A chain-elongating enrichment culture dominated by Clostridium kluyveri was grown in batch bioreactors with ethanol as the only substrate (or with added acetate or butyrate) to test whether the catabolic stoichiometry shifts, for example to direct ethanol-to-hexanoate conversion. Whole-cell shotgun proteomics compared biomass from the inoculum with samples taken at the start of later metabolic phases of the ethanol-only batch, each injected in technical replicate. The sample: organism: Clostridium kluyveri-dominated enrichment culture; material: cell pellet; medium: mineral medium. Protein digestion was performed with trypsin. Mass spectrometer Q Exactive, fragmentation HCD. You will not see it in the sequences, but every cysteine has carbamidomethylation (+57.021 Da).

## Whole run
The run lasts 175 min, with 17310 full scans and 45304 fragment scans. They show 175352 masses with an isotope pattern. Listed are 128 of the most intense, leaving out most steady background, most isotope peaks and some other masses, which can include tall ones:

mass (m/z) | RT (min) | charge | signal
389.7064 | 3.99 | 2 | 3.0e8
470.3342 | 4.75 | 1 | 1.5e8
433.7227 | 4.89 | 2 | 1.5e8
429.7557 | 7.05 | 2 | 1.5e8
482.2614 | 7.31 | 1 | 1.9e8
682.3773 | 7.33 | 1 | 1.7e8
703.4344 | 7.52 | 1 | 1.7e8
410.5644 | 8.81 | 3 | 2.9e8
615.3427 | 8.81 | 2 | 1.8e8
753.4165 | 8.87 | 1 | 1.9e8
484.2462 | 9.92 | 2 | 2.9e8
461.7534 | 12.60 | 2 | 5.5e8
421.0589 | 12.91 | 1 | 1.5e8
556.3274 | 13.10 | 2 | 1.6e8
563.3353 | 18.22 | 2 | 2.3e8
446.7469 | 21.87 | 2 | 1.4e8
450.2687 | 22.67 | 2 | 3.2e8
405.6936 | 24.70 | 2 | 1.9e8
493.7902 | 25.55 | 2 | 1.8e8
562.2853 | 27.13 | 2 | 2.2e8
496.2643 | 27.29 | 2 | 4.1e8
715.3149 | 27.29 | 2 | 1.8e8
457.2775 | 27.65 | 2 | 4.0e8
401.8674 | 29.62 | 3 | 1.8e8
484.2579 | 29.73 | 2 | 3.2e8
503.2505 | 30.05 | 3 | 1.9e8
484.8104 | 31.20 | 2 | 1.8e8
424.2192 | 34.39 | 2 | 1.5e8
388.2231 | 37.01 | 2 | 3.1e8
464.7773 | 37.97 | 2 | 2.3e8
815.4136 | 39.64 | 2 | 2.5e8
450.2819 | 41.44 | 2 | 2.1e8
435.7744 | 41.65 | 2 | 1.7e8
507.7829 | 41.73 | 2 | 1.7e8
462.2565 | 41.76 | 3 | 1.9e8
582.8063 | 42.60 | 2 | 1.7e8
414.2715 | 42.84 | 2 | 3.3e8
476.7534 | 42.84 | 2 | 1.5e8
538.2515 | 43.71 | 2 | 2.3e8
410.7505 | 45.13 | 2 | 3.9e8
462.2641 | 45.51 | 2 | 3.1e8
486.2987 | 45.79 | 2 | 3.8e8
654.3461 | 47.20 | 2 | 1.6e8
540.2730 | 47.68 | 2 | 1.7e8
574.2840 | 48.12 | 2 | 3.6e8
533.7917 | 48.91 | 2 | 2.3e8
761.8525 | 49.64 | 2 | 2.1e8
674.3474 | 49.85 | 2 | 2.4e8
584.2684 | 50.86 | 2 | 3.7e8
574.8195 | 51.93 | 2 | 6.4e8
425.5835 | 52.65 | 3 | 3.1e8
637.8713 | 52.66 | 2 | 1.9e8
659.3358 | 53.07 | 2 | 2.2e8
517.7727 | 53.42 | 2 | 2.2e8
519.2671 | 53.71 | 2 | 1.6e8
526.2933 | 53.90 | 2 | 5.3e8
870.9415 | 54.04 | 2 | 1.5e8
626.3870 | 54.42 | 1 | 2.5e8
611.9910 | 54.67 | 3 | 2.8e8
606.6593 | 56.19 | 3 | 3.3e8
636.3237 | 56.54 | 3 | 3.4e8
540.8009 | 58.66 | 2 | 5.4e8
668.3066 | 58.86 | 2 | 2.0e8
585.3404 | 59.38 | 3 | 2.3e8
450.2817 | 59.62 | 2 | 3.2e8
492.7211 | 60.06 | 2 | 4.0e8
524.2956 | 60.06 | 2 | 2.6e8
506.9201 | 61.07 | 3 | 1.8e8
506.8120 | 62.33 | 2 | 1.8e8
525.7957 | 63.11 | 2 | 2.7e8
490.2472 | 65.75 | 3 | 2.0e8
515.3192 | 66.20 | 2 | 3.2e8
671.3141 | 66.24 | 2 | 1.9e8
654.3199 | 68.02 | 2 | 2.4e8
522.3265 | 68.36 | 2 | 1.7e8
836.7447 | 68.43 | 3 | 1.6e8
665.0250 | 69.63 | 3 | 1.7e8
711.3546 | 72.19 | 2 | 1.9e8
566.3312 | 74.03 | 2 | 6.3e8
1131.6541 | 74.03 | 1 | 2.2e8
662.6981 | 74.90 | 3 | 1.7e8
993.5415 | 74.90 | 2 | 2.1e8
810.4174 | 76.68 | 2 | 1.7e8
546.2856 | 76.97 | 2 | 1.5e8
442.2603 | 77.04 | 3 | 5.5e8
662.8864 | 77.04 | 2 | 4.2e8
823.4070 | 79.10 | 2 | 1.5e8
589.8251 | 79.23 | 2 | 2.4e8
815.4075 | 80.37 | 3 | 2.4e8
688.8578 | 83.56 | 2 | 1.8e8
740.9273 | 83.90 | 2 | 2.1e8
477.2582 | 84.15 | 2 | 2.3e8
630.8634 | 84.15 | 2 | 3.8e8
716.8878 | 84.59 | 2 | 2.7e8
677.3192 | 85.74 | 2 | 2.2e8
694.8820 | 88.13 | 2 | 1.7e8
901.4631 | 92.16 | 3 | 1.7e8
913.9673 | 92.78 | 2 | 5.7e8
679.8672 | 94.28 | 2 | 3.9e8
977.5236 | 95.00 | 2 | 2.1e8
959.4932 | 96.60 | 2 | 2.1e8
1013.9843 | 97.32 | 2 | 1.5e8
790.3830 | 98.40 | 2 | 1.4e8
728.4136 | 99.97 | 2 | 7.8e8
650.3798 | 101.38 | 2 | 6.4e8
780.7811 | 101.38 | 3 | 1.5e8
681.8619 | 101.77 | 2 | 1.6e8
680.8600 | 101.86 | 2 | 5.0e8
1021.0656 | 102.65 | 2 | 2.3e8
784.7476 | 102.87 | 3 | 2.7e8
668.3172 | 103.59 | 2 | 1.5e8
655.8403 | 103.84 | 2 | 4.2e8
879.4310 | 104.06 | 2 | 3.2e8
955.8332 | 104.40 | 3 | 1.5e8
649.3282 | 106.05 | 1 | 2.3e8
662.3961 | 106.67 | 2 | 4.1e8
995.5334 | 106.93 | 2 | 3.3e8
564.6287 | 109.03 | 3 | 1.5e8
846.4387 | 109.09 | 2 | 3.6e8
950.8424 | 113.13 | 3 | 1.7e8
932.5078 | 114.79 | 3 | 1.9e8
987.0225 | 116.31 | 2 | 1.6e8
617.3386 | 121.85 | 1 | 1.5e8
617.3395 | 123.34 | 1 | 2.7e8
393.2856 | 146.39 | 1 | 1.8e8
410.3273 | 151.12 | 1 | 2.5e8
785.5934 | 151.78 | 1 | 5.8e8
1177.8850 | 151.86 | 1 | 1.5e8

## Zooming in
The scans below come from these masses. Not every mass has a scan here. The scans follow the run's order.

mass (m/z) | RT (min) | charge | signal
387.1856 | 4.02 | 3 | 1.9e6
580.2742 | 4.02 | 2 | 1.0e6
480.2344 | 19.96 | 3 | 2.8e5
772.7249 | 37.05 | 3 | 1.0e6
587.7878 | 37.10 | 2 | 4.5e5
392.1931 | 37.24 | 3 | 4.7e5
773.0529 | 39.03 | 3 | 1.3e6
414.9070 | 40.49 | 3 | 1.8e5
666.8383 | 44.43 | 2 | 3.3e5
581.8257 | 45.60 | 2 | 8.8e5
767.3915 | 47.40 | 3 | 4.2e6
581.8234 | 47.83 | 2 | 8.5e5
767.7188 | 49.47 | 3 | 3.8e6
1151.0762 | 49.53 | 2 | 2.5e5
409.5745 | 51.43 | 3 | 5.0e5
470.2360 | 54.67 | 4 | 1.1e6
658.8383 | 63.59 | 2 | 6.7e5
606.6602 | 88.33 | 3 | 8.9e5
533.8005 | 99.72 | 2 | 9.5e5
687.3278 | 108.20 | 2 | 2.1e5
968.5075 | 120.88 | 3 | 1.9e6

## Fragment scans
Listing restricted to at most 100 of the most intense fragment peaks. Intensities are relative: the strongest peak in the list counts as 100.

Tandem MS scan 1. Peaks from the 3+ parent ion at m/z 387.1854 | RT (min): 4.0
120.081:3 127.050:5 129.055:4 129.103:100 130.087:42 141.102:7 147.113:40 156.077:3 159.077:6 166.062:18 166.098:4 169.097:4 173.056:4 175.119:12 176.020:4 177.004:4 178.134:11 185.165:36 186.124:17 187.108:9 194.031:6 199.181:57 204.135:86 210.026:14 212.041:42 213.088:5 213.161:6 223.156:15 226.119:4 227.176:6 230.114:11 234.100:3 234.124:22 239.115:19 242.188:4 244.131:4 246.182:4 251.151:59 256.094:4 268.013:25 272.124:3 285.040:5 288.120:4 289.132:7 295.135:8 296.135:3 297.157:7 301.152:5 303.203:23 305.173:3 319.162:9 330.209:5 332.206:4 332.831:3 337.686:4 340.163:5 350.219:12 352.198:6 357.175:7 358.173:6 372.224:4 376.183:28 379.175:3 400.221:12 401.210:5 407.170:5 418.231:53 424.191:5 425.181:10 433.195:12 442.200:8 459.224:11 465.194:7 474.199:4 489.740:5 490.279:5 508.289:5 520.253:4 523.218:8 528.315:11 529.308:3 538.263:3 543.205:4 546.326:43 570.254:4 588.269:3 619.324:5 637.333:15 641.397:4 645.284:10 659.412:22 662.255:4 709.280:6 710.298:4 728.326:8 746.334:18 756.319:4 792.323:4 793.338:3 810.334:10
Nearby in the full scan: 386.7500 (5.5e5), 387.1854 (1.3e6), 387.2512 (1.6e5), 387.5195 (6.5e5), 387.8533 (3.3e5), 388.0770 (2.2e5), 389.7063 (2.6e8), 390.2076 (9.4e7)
Matched peaks:
ion	m/z
y1-H2O	129.103
y1-NH3	130.087
y1	147.113
a2	185.165
y2-H2O	186.124
y2-NH3	187.108
y2	204.135
b2	213.161
internal-TGE	288.120
internal-HTG	296.135
y3-H2O	301.152
y3	319.162
b3-H2O	332.206
b3	350.219
internal-LHT	352.198
y4-H2O	358.173
y4	376.183
internal-HTGE	425.181
y9-CH4SO 2+	442.200
y5-CH4SO	459.224
y9-H2O 2+	465.194
y9 2+	474.199
b5-H2O	490.279
b5	508.289
y5	523.218
b6-H2O	619.324
b6	637.333
y7-CH4SO	645.284
y7	709.280
y8-CH4SO	746.334
y8-H2O	792.323
y8	810.334
Best candidate: VLHTGEM(ox)GDGK
Certainty: 0.99

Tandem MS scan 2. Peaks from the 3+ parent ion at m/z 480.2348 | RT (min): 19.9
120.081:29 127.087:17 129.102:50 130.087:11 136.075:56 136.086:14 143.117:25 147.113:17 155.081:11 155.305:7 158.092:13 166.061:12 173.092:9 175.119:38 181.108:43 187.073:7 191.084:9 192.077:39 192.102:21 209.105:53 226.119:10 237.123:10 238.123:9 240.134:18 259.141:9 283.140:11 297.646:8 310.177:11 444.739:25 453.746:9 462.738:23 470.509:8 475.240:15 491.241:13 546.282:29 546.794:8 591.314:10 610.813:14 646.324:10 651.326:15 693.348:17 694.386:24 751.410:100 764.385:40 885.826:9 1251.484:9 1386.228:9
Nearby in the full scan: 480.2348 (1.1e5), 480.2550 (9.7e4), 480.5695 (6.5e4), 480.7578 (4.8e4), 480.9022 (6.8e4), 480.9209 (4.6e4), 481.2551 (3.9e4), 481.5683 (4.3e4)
Matched peaks:
ion	m/z
immonium F	120.081
immonium Y	136.075
b2-CH4SO	155.081
y1-NH3	158.092
y1	175.119
a2	191.084
y3 2+	238.123
y3	475.240
y4	546.282
y10 2+	610.813
y11 2+	646.324
y5	693.348
y6	764.385
Best candidate: M(ox)AE(me)ANKAFAHYR
Certainty: 0.50
Alternatives: M(ox)AEANK(me)AFAHYR - 0.40

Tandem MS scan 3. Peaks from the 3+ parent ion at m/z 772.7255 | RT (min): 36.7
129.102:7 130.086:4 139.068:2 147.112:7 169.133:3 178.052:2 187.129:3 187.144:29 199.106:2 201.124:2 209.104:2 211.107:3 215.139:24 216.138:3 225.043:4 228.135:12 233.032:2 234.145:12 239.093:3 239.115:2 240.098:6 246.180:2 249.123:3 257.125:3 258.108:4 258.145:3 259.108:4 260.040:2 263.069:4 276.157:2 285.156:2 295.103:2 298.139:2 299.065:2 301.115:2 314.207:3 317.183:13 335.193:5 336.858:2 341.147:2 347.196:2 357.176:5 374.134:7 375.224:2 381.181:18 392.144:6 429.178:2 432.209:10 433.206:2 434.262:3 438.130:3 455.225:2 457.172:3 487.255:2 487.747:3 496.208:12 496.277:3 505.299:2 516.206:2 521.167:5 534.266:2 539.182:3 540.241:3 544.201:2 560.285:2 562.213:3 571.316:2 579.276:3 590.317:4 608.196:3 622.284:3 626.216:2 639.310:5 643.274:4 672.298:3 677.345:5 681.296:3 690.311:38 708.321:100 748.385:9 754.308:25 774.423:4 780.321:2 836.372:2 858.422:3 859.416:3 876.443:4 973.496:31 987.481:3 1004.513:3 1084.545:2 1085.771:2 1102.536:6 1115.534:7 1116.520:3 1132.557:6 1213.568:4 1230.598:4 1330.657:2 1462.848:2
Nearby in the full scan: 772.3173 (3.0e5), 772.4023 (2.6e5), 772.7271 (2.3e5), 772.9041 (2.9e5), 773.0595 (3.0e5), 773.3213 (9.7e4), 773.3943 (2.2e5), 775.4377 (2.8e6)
Matched peaks:
ion	m/z
y1-H2O	129.102
y1-NH3	130.086
y1	147.112
y2-H2O	258.145
y2	276.157
b3	285.156
y3	375.224
b10-H2O 2+	534.266
b5	560.285
y5	590.317
y6	677.345
y7	748.385
y8-H2O	858.422
y8-NH3	859.416
y8	876.443
y9-NH3	987.481
y9	1004.513
y10-NH3	1115.534
y10	1132.557
Best candidate: LGNM(ox)KPVNNTVQQQASNTVEK
Certainty: 0.85
Alternatives: anything else - 0.15

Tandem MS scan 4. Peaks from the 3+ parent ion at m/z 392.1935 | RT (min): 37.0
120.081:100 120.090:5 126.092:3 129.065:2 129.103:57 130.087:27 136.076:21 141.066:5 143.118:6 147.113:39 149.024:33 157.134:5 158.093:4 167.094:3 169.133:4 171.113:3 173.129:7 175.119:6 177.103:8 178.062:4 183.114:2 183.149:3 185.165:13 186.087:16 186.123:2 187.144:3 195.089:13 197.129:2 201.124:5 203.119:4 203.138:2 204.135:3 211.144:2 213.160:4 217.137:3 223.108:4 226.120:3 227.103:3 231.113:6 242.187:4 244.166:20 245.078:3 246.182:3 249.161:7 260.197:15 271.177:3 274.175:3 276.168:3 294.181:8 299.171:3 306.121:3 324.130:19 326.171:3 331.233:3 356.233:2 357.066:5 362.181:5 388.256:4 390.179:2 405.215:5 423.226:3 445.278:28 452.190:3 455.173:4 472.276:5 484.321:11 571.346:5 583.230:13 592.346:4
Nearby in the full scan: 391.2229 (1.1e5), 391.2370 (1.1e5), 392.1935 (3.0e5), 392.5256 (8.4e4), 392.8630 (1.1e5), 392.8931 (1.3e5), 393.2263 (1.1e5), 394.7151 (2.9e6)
Matched peaks:
ion	m/z
immonium F	120.081
internal-AG	129.065
y1-H2O	129.103
y1-NH3	130.087
y1	147.113
a2	167.094
internal-GGA	186.087
b2	195.089
y2-H2O	242.187
y2	260.197
internal-GGAI	299.171
b3-H2O	306.121
b3	324.130
y3	331.233
y4	388.256
y5	445.278
b4	455.173
b6	583.230
y6	592.346
Best candidate: GHEMAGFGGAIK
Certainty: 0.99

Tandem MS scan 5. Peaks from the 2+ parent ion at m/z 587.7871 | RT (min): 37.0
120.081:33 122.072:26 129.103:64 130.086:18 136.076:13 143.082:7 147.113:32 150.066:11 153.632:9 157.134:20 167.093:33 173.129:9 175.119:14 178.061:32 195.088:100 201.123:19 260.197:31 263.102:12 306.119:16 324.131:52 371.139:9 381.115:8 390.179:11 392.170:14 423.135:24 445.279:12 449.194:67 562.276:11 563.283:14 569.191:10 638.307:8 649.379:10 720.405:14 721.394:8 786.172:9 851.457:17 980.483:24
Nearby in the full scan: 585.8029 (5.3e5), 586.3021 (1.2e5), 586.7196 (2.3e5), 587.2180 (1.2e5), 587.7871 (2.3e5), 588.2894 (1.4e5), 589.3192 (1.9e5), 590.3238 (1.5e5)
Same neutral mass as scan 4, in a different charge state and at about the same time. Recurring here: scan 4's b2, b3, y1, y2 and y5.
Matched peaks:
ion	m/z
immonium F	120.081
y1-H2O	129.103
y1-NH3	130.086
y1	147.113
a2	167.093
b2	195.088
y2	260.197
b3-H2O	306.119
b3	324.131
y5	445.279
b10-H2O 2+	449.194
y8	720.405
y9	851.457
y10	980.483
Best candidate: GHEMAGFGGAIK
Certainty: 0.99

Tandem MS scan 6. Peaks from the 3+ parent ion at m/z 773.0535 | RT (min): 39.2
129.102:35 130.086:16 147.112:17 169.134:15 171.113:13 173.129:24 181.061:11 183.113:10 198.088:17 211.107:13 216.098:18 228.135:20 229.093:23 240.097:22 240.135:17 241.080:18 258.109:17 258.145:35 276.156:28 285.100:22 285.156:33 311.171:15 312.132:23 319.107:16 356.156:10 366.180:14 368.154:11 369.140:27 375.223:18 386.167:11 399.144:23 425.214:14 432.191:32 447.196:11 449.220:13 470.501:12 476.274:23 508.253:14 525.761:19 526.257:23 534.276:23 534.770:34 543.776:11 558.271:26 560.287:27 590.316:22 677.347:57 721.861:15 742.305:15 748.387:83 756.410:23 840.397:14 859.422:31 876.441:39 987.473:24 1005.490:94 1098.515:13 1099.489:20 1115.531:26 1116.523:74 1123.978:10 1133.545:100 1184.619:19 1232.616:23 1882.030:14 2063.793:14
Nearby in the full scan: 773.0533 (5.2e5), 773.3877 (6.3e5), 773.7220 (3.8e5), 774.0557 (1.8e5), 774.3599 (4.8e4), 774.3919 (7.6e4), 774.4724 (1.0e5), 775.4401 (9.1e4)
Compared with scan 3, this peptide measures about 0.98 Da heavier. The peaks in common include that scan's b5, y1, y2, y3, y5, y6, y7 and y8. Shifted by that mass: that scan's y9 to 1005.490, y10 to 1133.545.
Matched peaks:
ion	m/z
y1-H2O	129.102
y1-NH3	130.086
y1	147.112
b2	171.113
internal-NT-H2O	198.088
internal-NT	216.098
internal-VQ	228.135
internal-NN	229.093
internal-QQ(deam)	258.109
y2-H2O	258.145
y2	276.156
b3	285.156
internal-PVN	311.171
internal-GNM(ox)	319.107
y7-NH3 2+	366.180
y3	375.223
internal-QQ(deam)Q	386.167
internal-PVNN	425.214
b4	432.191
y4	476.274
b10-H2O 2+	534.276
y10-H2O 2+	558.271
b5	560.287
y5	590.316
y6	677.347
y7	748.387
b7	756.410
y8-NH3	859.422
y8	876.441
y9-H2O	987.473
y9	1005.490
y10-H2O	1115.531
y10-NH3	1116.523
y10	1133.545
b11	1184.619
y11	1232.616
Best candidate: LGNM(ox)KPVNNTVQQ(deam)QASNTVEK
Certainty: 0.98

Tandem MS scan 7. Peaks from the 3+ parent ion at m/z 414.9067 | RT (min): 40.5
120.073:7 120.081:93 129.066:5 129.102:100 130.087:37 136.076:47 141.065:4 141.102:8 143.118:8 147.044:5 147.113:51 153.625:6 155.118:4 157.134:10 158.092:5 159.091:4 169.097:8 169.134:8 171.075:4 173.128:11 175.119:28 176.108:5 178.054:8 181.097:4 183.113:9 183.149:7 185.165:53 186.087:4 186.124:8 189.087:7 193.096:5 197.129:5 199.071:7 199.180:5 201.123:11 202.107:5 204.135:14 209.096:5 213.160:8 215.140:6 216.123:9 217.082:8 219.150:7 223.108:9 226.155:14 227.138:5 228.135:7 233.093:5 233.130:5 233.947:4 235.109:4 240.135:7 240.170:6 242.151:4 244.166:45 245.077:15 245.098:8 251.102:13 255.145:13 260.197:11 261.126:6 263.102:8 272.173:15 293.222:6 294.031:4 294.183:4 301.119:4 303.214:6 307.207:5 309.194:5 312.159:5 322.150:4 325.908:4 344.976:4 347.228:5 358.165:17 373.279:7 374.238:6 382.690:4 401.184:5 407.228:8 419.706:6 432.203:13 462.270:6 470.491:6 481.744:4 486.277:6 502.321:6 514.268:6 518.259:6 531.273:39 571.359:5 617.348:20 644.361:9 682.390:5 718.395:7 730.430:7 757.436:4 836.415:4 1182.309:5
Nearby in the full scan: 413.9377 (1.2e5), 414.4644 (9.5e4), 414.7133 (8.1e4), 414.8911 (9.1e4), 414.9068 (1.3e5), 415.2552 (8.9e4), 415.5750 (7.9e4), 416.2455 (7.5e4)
Matched peaks:
ion	m/z
y1-NH3	158.092
y1	175.119
y2-NH3	255.145
y2	272.173
y3	432.203
b4	486.277
y4	531.273
y5	644.361
y6	757.436
Best candidate: IKPM(ox)IIVCPR
Certainty: 0.90

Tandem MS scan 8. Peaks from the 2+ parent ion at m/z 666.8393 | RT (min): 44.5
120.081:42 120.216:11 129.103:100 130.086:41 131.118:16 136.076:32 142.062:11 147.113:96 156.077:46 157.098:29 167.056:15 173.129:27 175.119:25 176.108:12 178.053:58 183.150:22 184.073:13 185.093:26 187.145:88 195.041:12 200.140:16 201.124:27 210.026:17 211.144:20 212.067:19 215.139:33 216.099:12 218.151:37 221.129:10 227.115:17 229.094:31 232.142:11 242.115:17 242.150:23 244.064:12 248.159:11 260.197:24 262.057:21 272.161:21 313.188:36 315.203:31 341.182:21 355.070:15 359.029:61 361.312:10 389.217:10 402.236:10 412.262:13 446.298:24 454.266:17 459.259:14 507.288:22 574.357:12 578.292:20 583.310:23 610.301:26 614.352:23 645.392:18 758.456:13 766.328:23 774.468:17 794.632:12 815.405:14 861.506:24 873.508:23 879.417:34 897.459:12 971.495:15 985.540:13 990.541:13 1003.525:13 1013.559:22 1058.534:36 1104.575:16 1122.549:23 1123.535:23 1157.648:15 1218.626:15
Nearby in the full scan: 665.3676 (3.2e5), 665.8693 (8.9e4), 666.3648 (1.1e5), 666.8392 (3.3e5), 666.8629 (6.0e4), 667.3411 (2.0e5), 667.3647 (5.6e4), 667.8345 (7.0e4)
Matched peaks:
ion	m/z
y1-H2O	129.103
y1-NH3	130.086
y1	147.113
a2	183.150
y2-H2O	200.140
y2-NH3	201.124
b2	211.144
y2	218.151
internal-PSG	242.115
y3	315.203
internal-PSGV	341.182
y4	402.236
b5	454.266
y5	459.259
y12 2+	610.301
y7	766.328
y8-CH4SO	815.405
y8	879.417
y10-CH4SO	971.495
y11-CH4SO	1058.534
y11	1122.549
Best candidate: IPSGVLCM(ox)GSPAK
Certainty: 0.99

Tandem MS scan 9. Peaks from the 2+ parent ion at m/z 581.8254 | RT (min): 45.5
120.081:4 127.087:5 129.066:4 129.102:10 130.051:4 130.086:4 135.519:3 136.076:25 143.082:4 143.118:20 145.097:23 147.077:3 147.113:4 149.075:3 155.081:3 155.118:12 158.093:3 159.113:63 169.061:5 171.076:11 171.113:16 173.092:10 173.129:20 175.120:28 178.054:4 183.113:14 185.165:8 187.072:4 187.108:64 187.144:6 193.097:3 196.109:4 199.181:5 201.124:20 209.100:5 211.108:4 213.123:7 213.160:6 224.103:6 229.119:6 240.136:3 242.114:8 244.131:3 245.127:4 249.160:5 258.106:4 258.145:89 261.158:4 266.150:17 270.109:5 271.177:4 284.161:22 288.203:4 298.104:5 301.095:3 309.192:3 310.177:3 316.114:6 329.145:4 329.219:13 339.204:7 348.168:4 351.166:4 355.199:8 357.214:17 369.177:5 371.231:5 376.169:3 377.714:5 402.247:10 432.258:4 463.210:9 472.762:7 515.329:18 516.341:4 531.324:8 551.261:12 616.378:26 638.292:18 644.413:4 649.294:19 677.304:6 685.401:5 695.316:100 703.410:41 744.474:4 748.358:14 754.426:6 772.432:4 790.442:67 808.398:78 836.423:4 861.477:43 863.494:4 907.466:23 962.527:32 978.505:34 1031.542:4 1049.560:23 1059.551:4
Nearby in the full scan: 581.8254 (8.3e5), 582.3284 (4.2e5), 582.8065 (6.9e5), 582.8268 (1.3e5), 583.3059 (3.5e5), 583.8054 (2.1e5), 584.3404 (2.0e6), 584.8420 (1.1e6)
Matched peaks:
ion	m/z
y1-NH3	158.093
a2	173.129
y1	175.120
b2-H2O	183.113
b2	201.124
y2-NH3	271.177
b3-H2O	284.161
y2	288.203
b4-H2O	355.199
y3	402.247
y9-H2O 2+	472.762
y4	515.329
y5	616.378
y6-H2O	685.401
y6	703.410
y7-H2O	772.432
y7	790.442
y8	861.477
y9	962.527
y10-H2O	1031.542
y10	1049.560
Best candidate: LSTASSTLNLR
Certainty: 0.50
Alternatives: LSATSSTLNLR - 0.25; anything else - 0.25

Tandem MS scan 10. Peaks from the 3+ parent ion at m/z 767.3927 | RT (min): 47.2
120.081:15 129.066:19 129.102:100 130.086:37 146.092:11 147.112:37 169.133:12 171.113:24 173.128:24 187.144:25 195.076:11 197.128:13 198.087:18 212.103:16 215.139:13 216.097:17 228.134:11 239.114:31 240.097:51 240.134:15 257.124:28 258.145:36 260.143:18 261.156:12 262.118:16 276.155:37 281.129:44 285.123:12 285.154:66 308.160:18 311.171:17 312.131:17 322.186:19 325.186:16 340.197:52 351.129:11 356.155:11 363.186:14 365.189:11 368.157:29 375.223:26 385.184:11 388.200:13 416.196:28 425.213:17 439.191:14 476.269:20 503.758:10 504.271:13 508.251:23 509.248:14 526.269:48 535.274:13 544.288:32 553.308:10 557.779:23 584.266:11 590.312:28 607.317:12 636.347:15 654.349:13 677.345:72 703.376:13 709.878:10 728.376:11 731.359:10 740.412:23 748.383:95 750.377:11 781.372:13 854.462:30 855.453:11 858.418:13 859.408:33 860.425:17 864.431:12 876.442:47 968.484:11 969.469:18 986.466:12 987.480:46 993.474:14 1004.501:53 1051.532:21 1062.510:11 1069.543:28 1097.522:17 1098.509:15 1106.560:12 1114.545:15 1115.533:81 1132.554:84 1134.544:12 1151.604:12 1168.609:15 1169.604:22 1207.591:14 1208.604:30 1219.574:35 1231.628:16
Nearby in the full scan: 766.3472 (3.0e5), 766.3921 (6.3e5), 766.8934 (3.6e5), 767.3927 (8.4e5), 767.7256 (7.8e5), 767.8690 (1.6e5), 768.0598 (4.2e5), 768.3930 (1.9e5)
Relative to scan 3, this peptide measures about 16.00 Da lighter. Shared peaks include that scan's y2, y3, y5, y6, y7, y8, y9 and y10. Moved by the same mass: that scan's b5 to 544.288.
Matched peaks:
ion	m/z
y1-H2O	129.102
y1-NH3	130.086
y1	147.112
internal-PV-CO	169.133
b2	171.113
internal-PV	197.128
internal-NT-H2O	198.087
internal-NT	216.097
internal-VQ	228.134
internal-QQ	257.124
y2-H2O	258.145
internal-MK	260.143
y2	276.155
b3	285.154
internal-PVN	311.171
y3	375.223
internal-QQQ	385.184
a4	388.200
b4	416.196
internal-PVNN	425.213
y4	476.269
b10-H2O 2+	526.269
b10 2+	535.274
b5	544.288
y10-H2O 2+	557.779
y5	590.312
y11-H2O 2+	607.317
y6	677.345
y7-NH3	731.359
b7	740.412
y7	748.383
b8	854.462
y8-H2O	858.418
y8-NH3	859.408
y8	876.442
b9	968.484
y9-NH3	987.480
y9	1004.501
b10-H2O	1051.532
b10	1069.543
y10-H2O	1114.545
y10-NH3	1115.533
y10	1132.554
b11	1168.609
y11	1231.628
Best candidate: LGNMKPVNNTVQQQASNTVEK
Certainty: 0.99

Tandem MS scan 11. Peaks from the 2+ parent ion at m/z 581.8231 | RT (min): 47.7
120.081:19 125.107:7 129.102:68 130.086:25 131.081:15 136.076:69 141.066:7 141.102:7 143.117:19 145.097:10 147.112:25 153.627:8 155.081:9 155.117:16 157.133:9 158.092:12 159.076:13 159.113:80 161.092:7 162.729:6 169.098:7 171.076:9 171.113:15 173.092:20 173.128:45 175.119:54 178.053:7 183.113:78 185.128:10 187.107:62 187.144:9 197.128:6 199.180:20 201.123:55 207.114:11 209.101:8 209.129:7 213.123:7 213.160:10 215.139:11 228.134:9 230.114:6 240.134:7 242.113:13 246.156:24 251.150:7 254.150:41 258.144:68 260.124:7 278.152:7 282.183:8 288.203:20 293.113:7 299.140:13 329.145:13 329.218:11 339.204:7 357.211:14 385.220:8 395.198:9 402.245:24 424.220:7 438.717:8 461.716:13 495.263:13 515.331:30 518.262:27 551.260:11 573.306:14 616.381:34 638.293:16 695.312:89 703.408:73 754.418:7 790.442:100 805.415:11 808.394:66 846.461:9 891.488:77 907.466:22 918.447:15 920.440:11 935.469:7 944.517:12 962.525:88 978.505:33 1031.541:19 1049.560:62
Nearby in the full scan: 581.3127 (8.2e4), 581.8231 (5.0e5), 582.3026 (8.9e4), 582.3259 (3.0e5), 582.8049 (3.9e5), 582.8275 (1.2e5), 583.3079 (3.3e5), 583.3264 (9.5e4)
Matched peaks:
ion	m/z
internal-SA-CO	131.081
internal-SA-H2O	141.066
internal-AT-CO	145.097
internal-AT-H2O	155.081
y1-NH3	158.092
internal-SA	159.076
internal-AT	173.092
a2	173.128
y1	175.119
b2-H2O	183.113
internal-TL-CO	187.144
internal-TL-H2O	197.128
b2	201.123
internal-TL	215.139
internal-LN	228.134
internal-SAT-H2O	242.113
b3-H2O	254.150
internal-SAT	260.124
y2	288.203
y3-NH3	385.220
y3	402.245
y4	515.331
precursor-NH3 2+	573.306
y5	616.381
y6	703.408
y7	790.442
y8	891.488
y9-H2O	944.517
y9	962.525
y10-H2O	1031.541
y10	1049.560
Best candidate: LSATSSTLNLR
Certainty: 0.99

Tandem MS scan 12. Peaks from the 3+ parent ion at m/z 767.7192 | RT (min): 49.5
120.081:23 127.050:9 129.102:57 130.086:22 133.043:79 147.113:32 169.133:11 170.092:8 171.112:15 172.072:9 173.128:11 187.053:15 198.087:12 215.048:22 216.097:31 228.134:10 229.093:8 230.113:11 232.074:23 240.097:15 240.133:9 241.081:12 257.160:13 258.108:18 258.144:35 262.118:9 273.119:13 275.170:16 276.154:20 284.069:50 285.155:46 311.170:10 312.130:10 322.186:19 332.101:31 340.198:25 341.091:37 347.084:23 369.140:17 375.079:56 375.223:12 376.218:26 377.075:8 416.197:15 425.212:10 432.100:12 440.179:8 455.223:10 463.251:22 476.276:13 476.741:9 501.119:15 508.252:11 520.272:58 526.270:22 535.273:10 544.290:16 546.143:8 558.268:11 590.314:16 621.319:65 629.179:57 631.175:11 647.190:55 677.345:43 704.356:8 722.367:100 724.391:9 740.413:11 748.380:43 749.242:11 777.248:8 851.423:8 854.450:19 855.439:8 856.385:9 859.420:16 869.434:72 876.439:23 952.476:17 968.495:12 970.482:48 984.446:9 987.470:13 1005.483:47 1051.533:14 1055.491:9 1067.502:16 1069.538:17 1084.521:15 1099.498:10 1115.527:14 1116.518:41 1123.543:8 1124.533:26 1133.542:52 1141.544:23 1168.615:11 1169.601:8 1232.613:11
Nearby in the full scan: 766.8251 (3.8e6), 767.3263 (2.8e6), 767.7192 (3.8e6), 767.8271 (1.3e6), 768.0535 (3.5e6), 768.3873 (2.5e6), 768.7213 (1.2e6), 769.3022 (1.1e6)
Compared with scan 10, the neutral mass is about 0.98 Da heavier. Shared peaks include that scan's y1, y2, y3, y4, y5, y6, y7 and y8. Moved by the same mass: that scan's y9 to 1005.483, y10 to 1133.542, y11 to 1232.613.
Matched peaks:
ion	m/z
y1-H2O	129.102
y1-NH3	130.086
y1	147.113
b2	171.112
a3	257.160
y2-H2O	258.144
internal-ASN	273.119
y2	276.154
b3	285.155
internal-PVN	311.170
y3	375.223
b4	416.197
internal-PVNN	425.212
y4	476.276
b10 2+	535.273
b5	544.290
y10-H2O 2+	558.268
y5	590.314
y6	677.345
b13-H2O 2+	704.356
b7	740.413
y7	748.380
b8	854.450
y8-NH3	859.420
y8	876.439
b9	968.495
y9-H2O	987.470
y9	1005.483
b10-H2O	1051.533
b10	1069.538
y10-H2O	1115.527
y10-NH3	1116.518
y10	1133.542
b11	1168.615
y11	1232.613
Best candidate: LGNMKPVNNTVQQ(deam)QASNTVEK
Certainty: 0.95

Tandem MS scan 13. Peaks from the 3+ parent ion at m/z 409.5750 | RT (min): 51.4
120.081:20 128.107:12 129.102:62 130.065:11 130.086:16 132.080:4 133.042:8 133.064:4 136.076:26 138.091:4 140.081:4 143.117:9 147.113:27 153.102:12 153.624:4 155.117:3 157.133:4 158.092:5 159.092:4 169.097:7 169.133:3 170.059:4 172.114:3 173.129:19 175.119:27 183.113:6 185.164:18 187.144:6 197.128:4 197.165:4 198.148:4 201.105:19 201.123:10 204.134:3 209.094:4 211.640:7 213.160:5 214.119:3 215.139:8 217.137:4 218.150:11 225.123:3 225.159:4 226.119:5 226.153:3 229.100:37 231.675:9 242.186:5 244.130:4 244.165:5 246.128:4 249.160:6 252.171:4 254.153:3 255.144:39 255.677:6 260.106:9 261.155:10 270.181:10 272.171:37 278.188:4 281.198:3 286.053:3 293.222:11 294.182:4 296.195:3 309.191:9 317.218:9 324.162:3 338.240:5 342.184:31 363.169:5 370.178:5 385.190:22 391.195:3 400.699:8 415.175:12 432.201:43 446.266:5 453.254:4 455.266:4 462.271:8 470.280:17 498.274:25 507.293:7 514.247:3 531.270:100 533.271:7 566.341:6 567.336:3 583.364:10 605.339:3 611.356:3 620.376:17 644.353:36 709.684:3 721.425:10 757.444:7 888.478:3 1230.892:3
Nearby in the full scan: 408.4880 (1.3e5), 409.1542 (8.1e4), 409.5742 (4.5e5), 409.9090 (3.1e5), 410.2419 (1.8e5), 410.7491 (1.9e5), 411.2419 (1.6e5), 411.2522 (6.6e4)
Compared with scan 7, this peptide measures about 16.00 Da lighter. Recurring here: scan 7's y1, y2, y3, y4, y5 and y6. Shifted by that mass: that scan's b4 to 470.280.
Matched peaks:
ion	m/z
immonium C(cam)	133.042
y1-NH3	158.092
y1	175.119
b2-NH3	225.159
b2	242.186
y2-NH3	255.144
y2	272.171
internal-PMI	342.184
y3-NH3	415.175
y3	432.201
b4-NH3	453.254
internal-PMII	455.266
b4	470.280
y4-NH3	514.247
y4	531.270
b5-NH3	566.341
b5	583.364
y5	644.353
y6	757.444
y7	888.478
Best candidate: IKPMIIVCPR
Certainty: 0.98

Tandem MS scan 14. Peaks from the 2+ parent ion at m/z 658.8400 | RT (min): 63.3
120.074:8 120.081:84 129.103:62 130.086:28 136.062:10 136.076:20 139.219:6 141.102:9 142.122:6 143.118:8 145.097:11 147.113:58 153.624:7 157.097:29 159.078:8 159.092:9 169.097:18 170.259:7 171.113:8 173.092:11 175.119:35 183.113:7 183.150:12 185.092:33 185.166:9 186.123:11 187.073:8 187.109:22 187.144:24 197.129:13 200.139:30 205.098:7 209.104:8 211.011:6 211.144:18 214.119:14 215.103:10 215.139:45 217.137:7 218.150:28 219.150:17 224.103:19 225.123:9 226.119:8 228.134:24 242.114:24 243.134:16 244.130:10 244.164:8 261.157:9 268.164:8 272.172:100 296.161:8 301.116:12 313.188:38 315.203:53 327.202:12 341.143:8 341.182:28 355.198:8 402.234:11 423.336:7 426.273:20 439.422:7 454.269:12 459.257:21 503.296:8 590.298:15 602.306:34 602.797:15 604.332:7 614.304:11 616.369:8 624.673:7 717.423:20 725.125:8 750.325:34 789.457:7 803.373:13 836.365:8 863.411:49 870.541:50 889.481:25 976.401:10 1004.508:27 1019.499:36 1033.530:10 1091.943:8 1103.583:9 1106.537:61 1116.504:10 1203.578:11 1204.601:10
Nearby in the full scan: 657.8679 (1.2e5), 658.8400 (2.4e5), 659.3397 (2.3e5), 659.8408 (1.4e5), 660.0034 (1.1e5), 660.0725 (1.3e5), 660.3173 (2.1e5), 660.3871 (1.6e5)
Against scan 8, this peptide measures about 16.00 Da lighter. Recurring here: scan 8's b2, b5, y1, y2, y3, y4 and y5. Moved by the same mass: that scan's y7 to 750.325, y8 to 863.411, y11 to 1106.537.
Matched peaks:
ion	m/z
y1-H2O	129.103
y1-NH3	130.086
y1	147.113
a2	183.150
y2-H2O	200.139
b2	211.144
y2	218.150
internal-PSG-H2O	224.103
internal-SGV-H2O	226.119
internal-PSG	242.114
internal-SGV	244.130
y3	315.203
a4	327.202
internal-PSGV	341.182
b4	355.198
y4	402.234
a5	426.273
b5	454.269
y5	459.257
y6	590.298
y7	750.325
y8	863.411
y10	1019.499
y11	1106.537
y12	1203.578
Best candidate: IPSGVLCMGSPAK
Certainty: 0.99

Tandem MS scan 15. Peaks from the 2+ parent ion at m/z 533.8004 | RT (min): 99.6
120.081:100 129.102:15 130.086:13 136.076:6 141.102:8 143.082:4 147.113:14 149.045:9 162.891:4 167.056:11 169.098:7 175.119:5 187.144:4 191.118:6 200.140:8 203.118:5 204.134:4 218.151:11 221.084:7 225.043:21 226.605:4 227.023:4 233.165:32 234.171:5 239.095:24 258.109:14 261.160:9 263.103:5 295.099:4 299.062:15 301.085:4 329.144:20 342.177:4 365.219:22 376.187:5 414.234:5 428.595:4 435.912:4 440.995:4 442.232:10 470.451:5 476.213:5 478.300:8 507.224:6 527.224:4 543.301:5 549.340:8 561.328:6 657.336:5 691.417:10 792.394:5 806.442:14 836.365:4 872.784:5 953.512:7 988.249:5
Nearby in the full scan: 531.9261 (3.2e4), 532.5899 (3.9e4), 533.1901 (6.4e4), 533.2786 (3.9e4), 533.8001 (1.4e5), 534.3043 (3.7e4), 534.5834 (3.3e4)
Matched peaks:
ion	m/z
immonium F	120.081
y1-H2O	129.102
y1-NH3	130.086
internal-AA	143.082
y1	147.113
y2-H2O	200.140
y2	218.151
a2	233.165
internal-DAA	258.109
b2	261.160
internal-FD	263.103
internal-DAAA	329.144
y3	365.219
b3	376.187
y4	478.300
y5	549.340
y7	691.417
y8	806.442
y9	953.512
Best candidate: IFDAAALFAK
Certainty: 0.99

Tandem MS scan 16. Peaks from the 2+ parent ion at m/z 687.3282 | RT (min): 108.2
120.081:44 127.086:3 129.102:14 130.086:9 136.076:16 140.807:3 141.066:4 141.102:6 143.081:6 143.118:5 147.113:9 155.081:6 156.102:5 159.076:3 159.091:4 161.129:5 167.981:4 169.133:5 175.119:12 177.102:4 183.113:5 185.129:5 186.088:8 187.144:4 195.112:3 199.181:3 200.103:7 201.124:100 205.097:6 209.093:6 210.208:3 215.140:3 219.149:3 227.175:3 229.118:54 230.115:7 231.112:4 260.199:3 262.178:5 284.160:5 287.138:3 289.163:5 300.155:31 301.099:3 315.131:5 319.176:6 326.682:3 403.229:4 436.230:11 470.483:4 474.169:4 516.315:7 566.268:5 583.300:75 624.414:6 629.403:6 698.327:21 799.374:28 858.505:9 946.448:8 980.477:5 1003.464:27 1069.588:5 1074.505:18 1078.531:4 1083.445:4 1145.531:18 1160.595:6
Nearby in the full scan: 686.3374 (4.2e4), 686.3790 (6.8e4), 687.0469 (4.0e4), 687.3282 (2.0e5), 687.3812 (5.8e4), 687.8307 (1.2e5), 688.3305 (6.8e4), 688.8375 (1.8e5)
Matched peaks:
ion	m/z
immonium F	120.081
internal-AA	143.081
y1	175.119
internal-GF-CO	177.102
internal-IA	185.129
internal-AAG	200.103
a2	201.124
internal-GF	205.097
b2	229.118
y3	289.163
b3	300.155
y4	436.230
y5-NH3	566.268
y5	583.300
y6	698.327
y7	799.374
y8	946.448
y9	1003.464
y10	1074.505
y11	1145.531
Best candidate: DIAAGFTN(deam)FFGGR
Certainty: 0.99

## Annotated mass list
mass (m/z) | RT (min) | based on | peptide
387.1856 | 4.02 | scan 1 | VLHTGEM(ox)GDGK
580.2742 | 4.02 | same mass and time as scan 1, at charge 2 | VLHTGEM(ox)GDGK
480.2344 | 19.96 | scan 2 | M(ox)AE(me)ANKAFAHYR (site uncertain)
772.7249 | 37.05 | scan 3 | LGNM(ox)KPVNNTVQQQASNTVEK
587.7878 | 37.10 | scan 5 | GHEMAGFGGAIK
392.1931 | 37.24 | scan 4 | GHEMAGFGGAIK
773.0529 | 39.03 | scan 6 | LGNM(ox)KPVNNTVQQ(deam)QASNTVEK
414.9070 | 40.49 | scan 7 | IKPM(ox)IIVCPR
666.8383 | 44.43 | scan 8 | IPSGVLCM(ox)GSPAK
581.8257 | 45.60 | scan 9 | LSTASSTLNLR (uncertain)
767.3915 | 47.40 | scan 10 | LGNMKPVNNTVQQQASNTVEK
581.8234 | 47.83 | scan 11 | LSATSSTLNLR
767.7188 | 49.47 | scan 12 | LGNMKPVNNTVQQ(deam)QASNTVEK
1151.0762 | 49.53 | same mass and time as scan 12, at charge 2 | LGNMKPVNNTVQQ(deam)QASNTVEK
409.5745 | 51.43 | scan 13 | IKPMIIVCPR
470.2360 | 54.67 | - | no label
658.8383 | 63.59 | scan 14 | IPSGVLCMGSPAK
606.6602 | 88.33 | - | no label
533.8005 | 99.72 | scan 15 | IFDAAALFAK
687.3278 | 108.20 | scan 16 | DIAAGFTN(deam)FFGGR
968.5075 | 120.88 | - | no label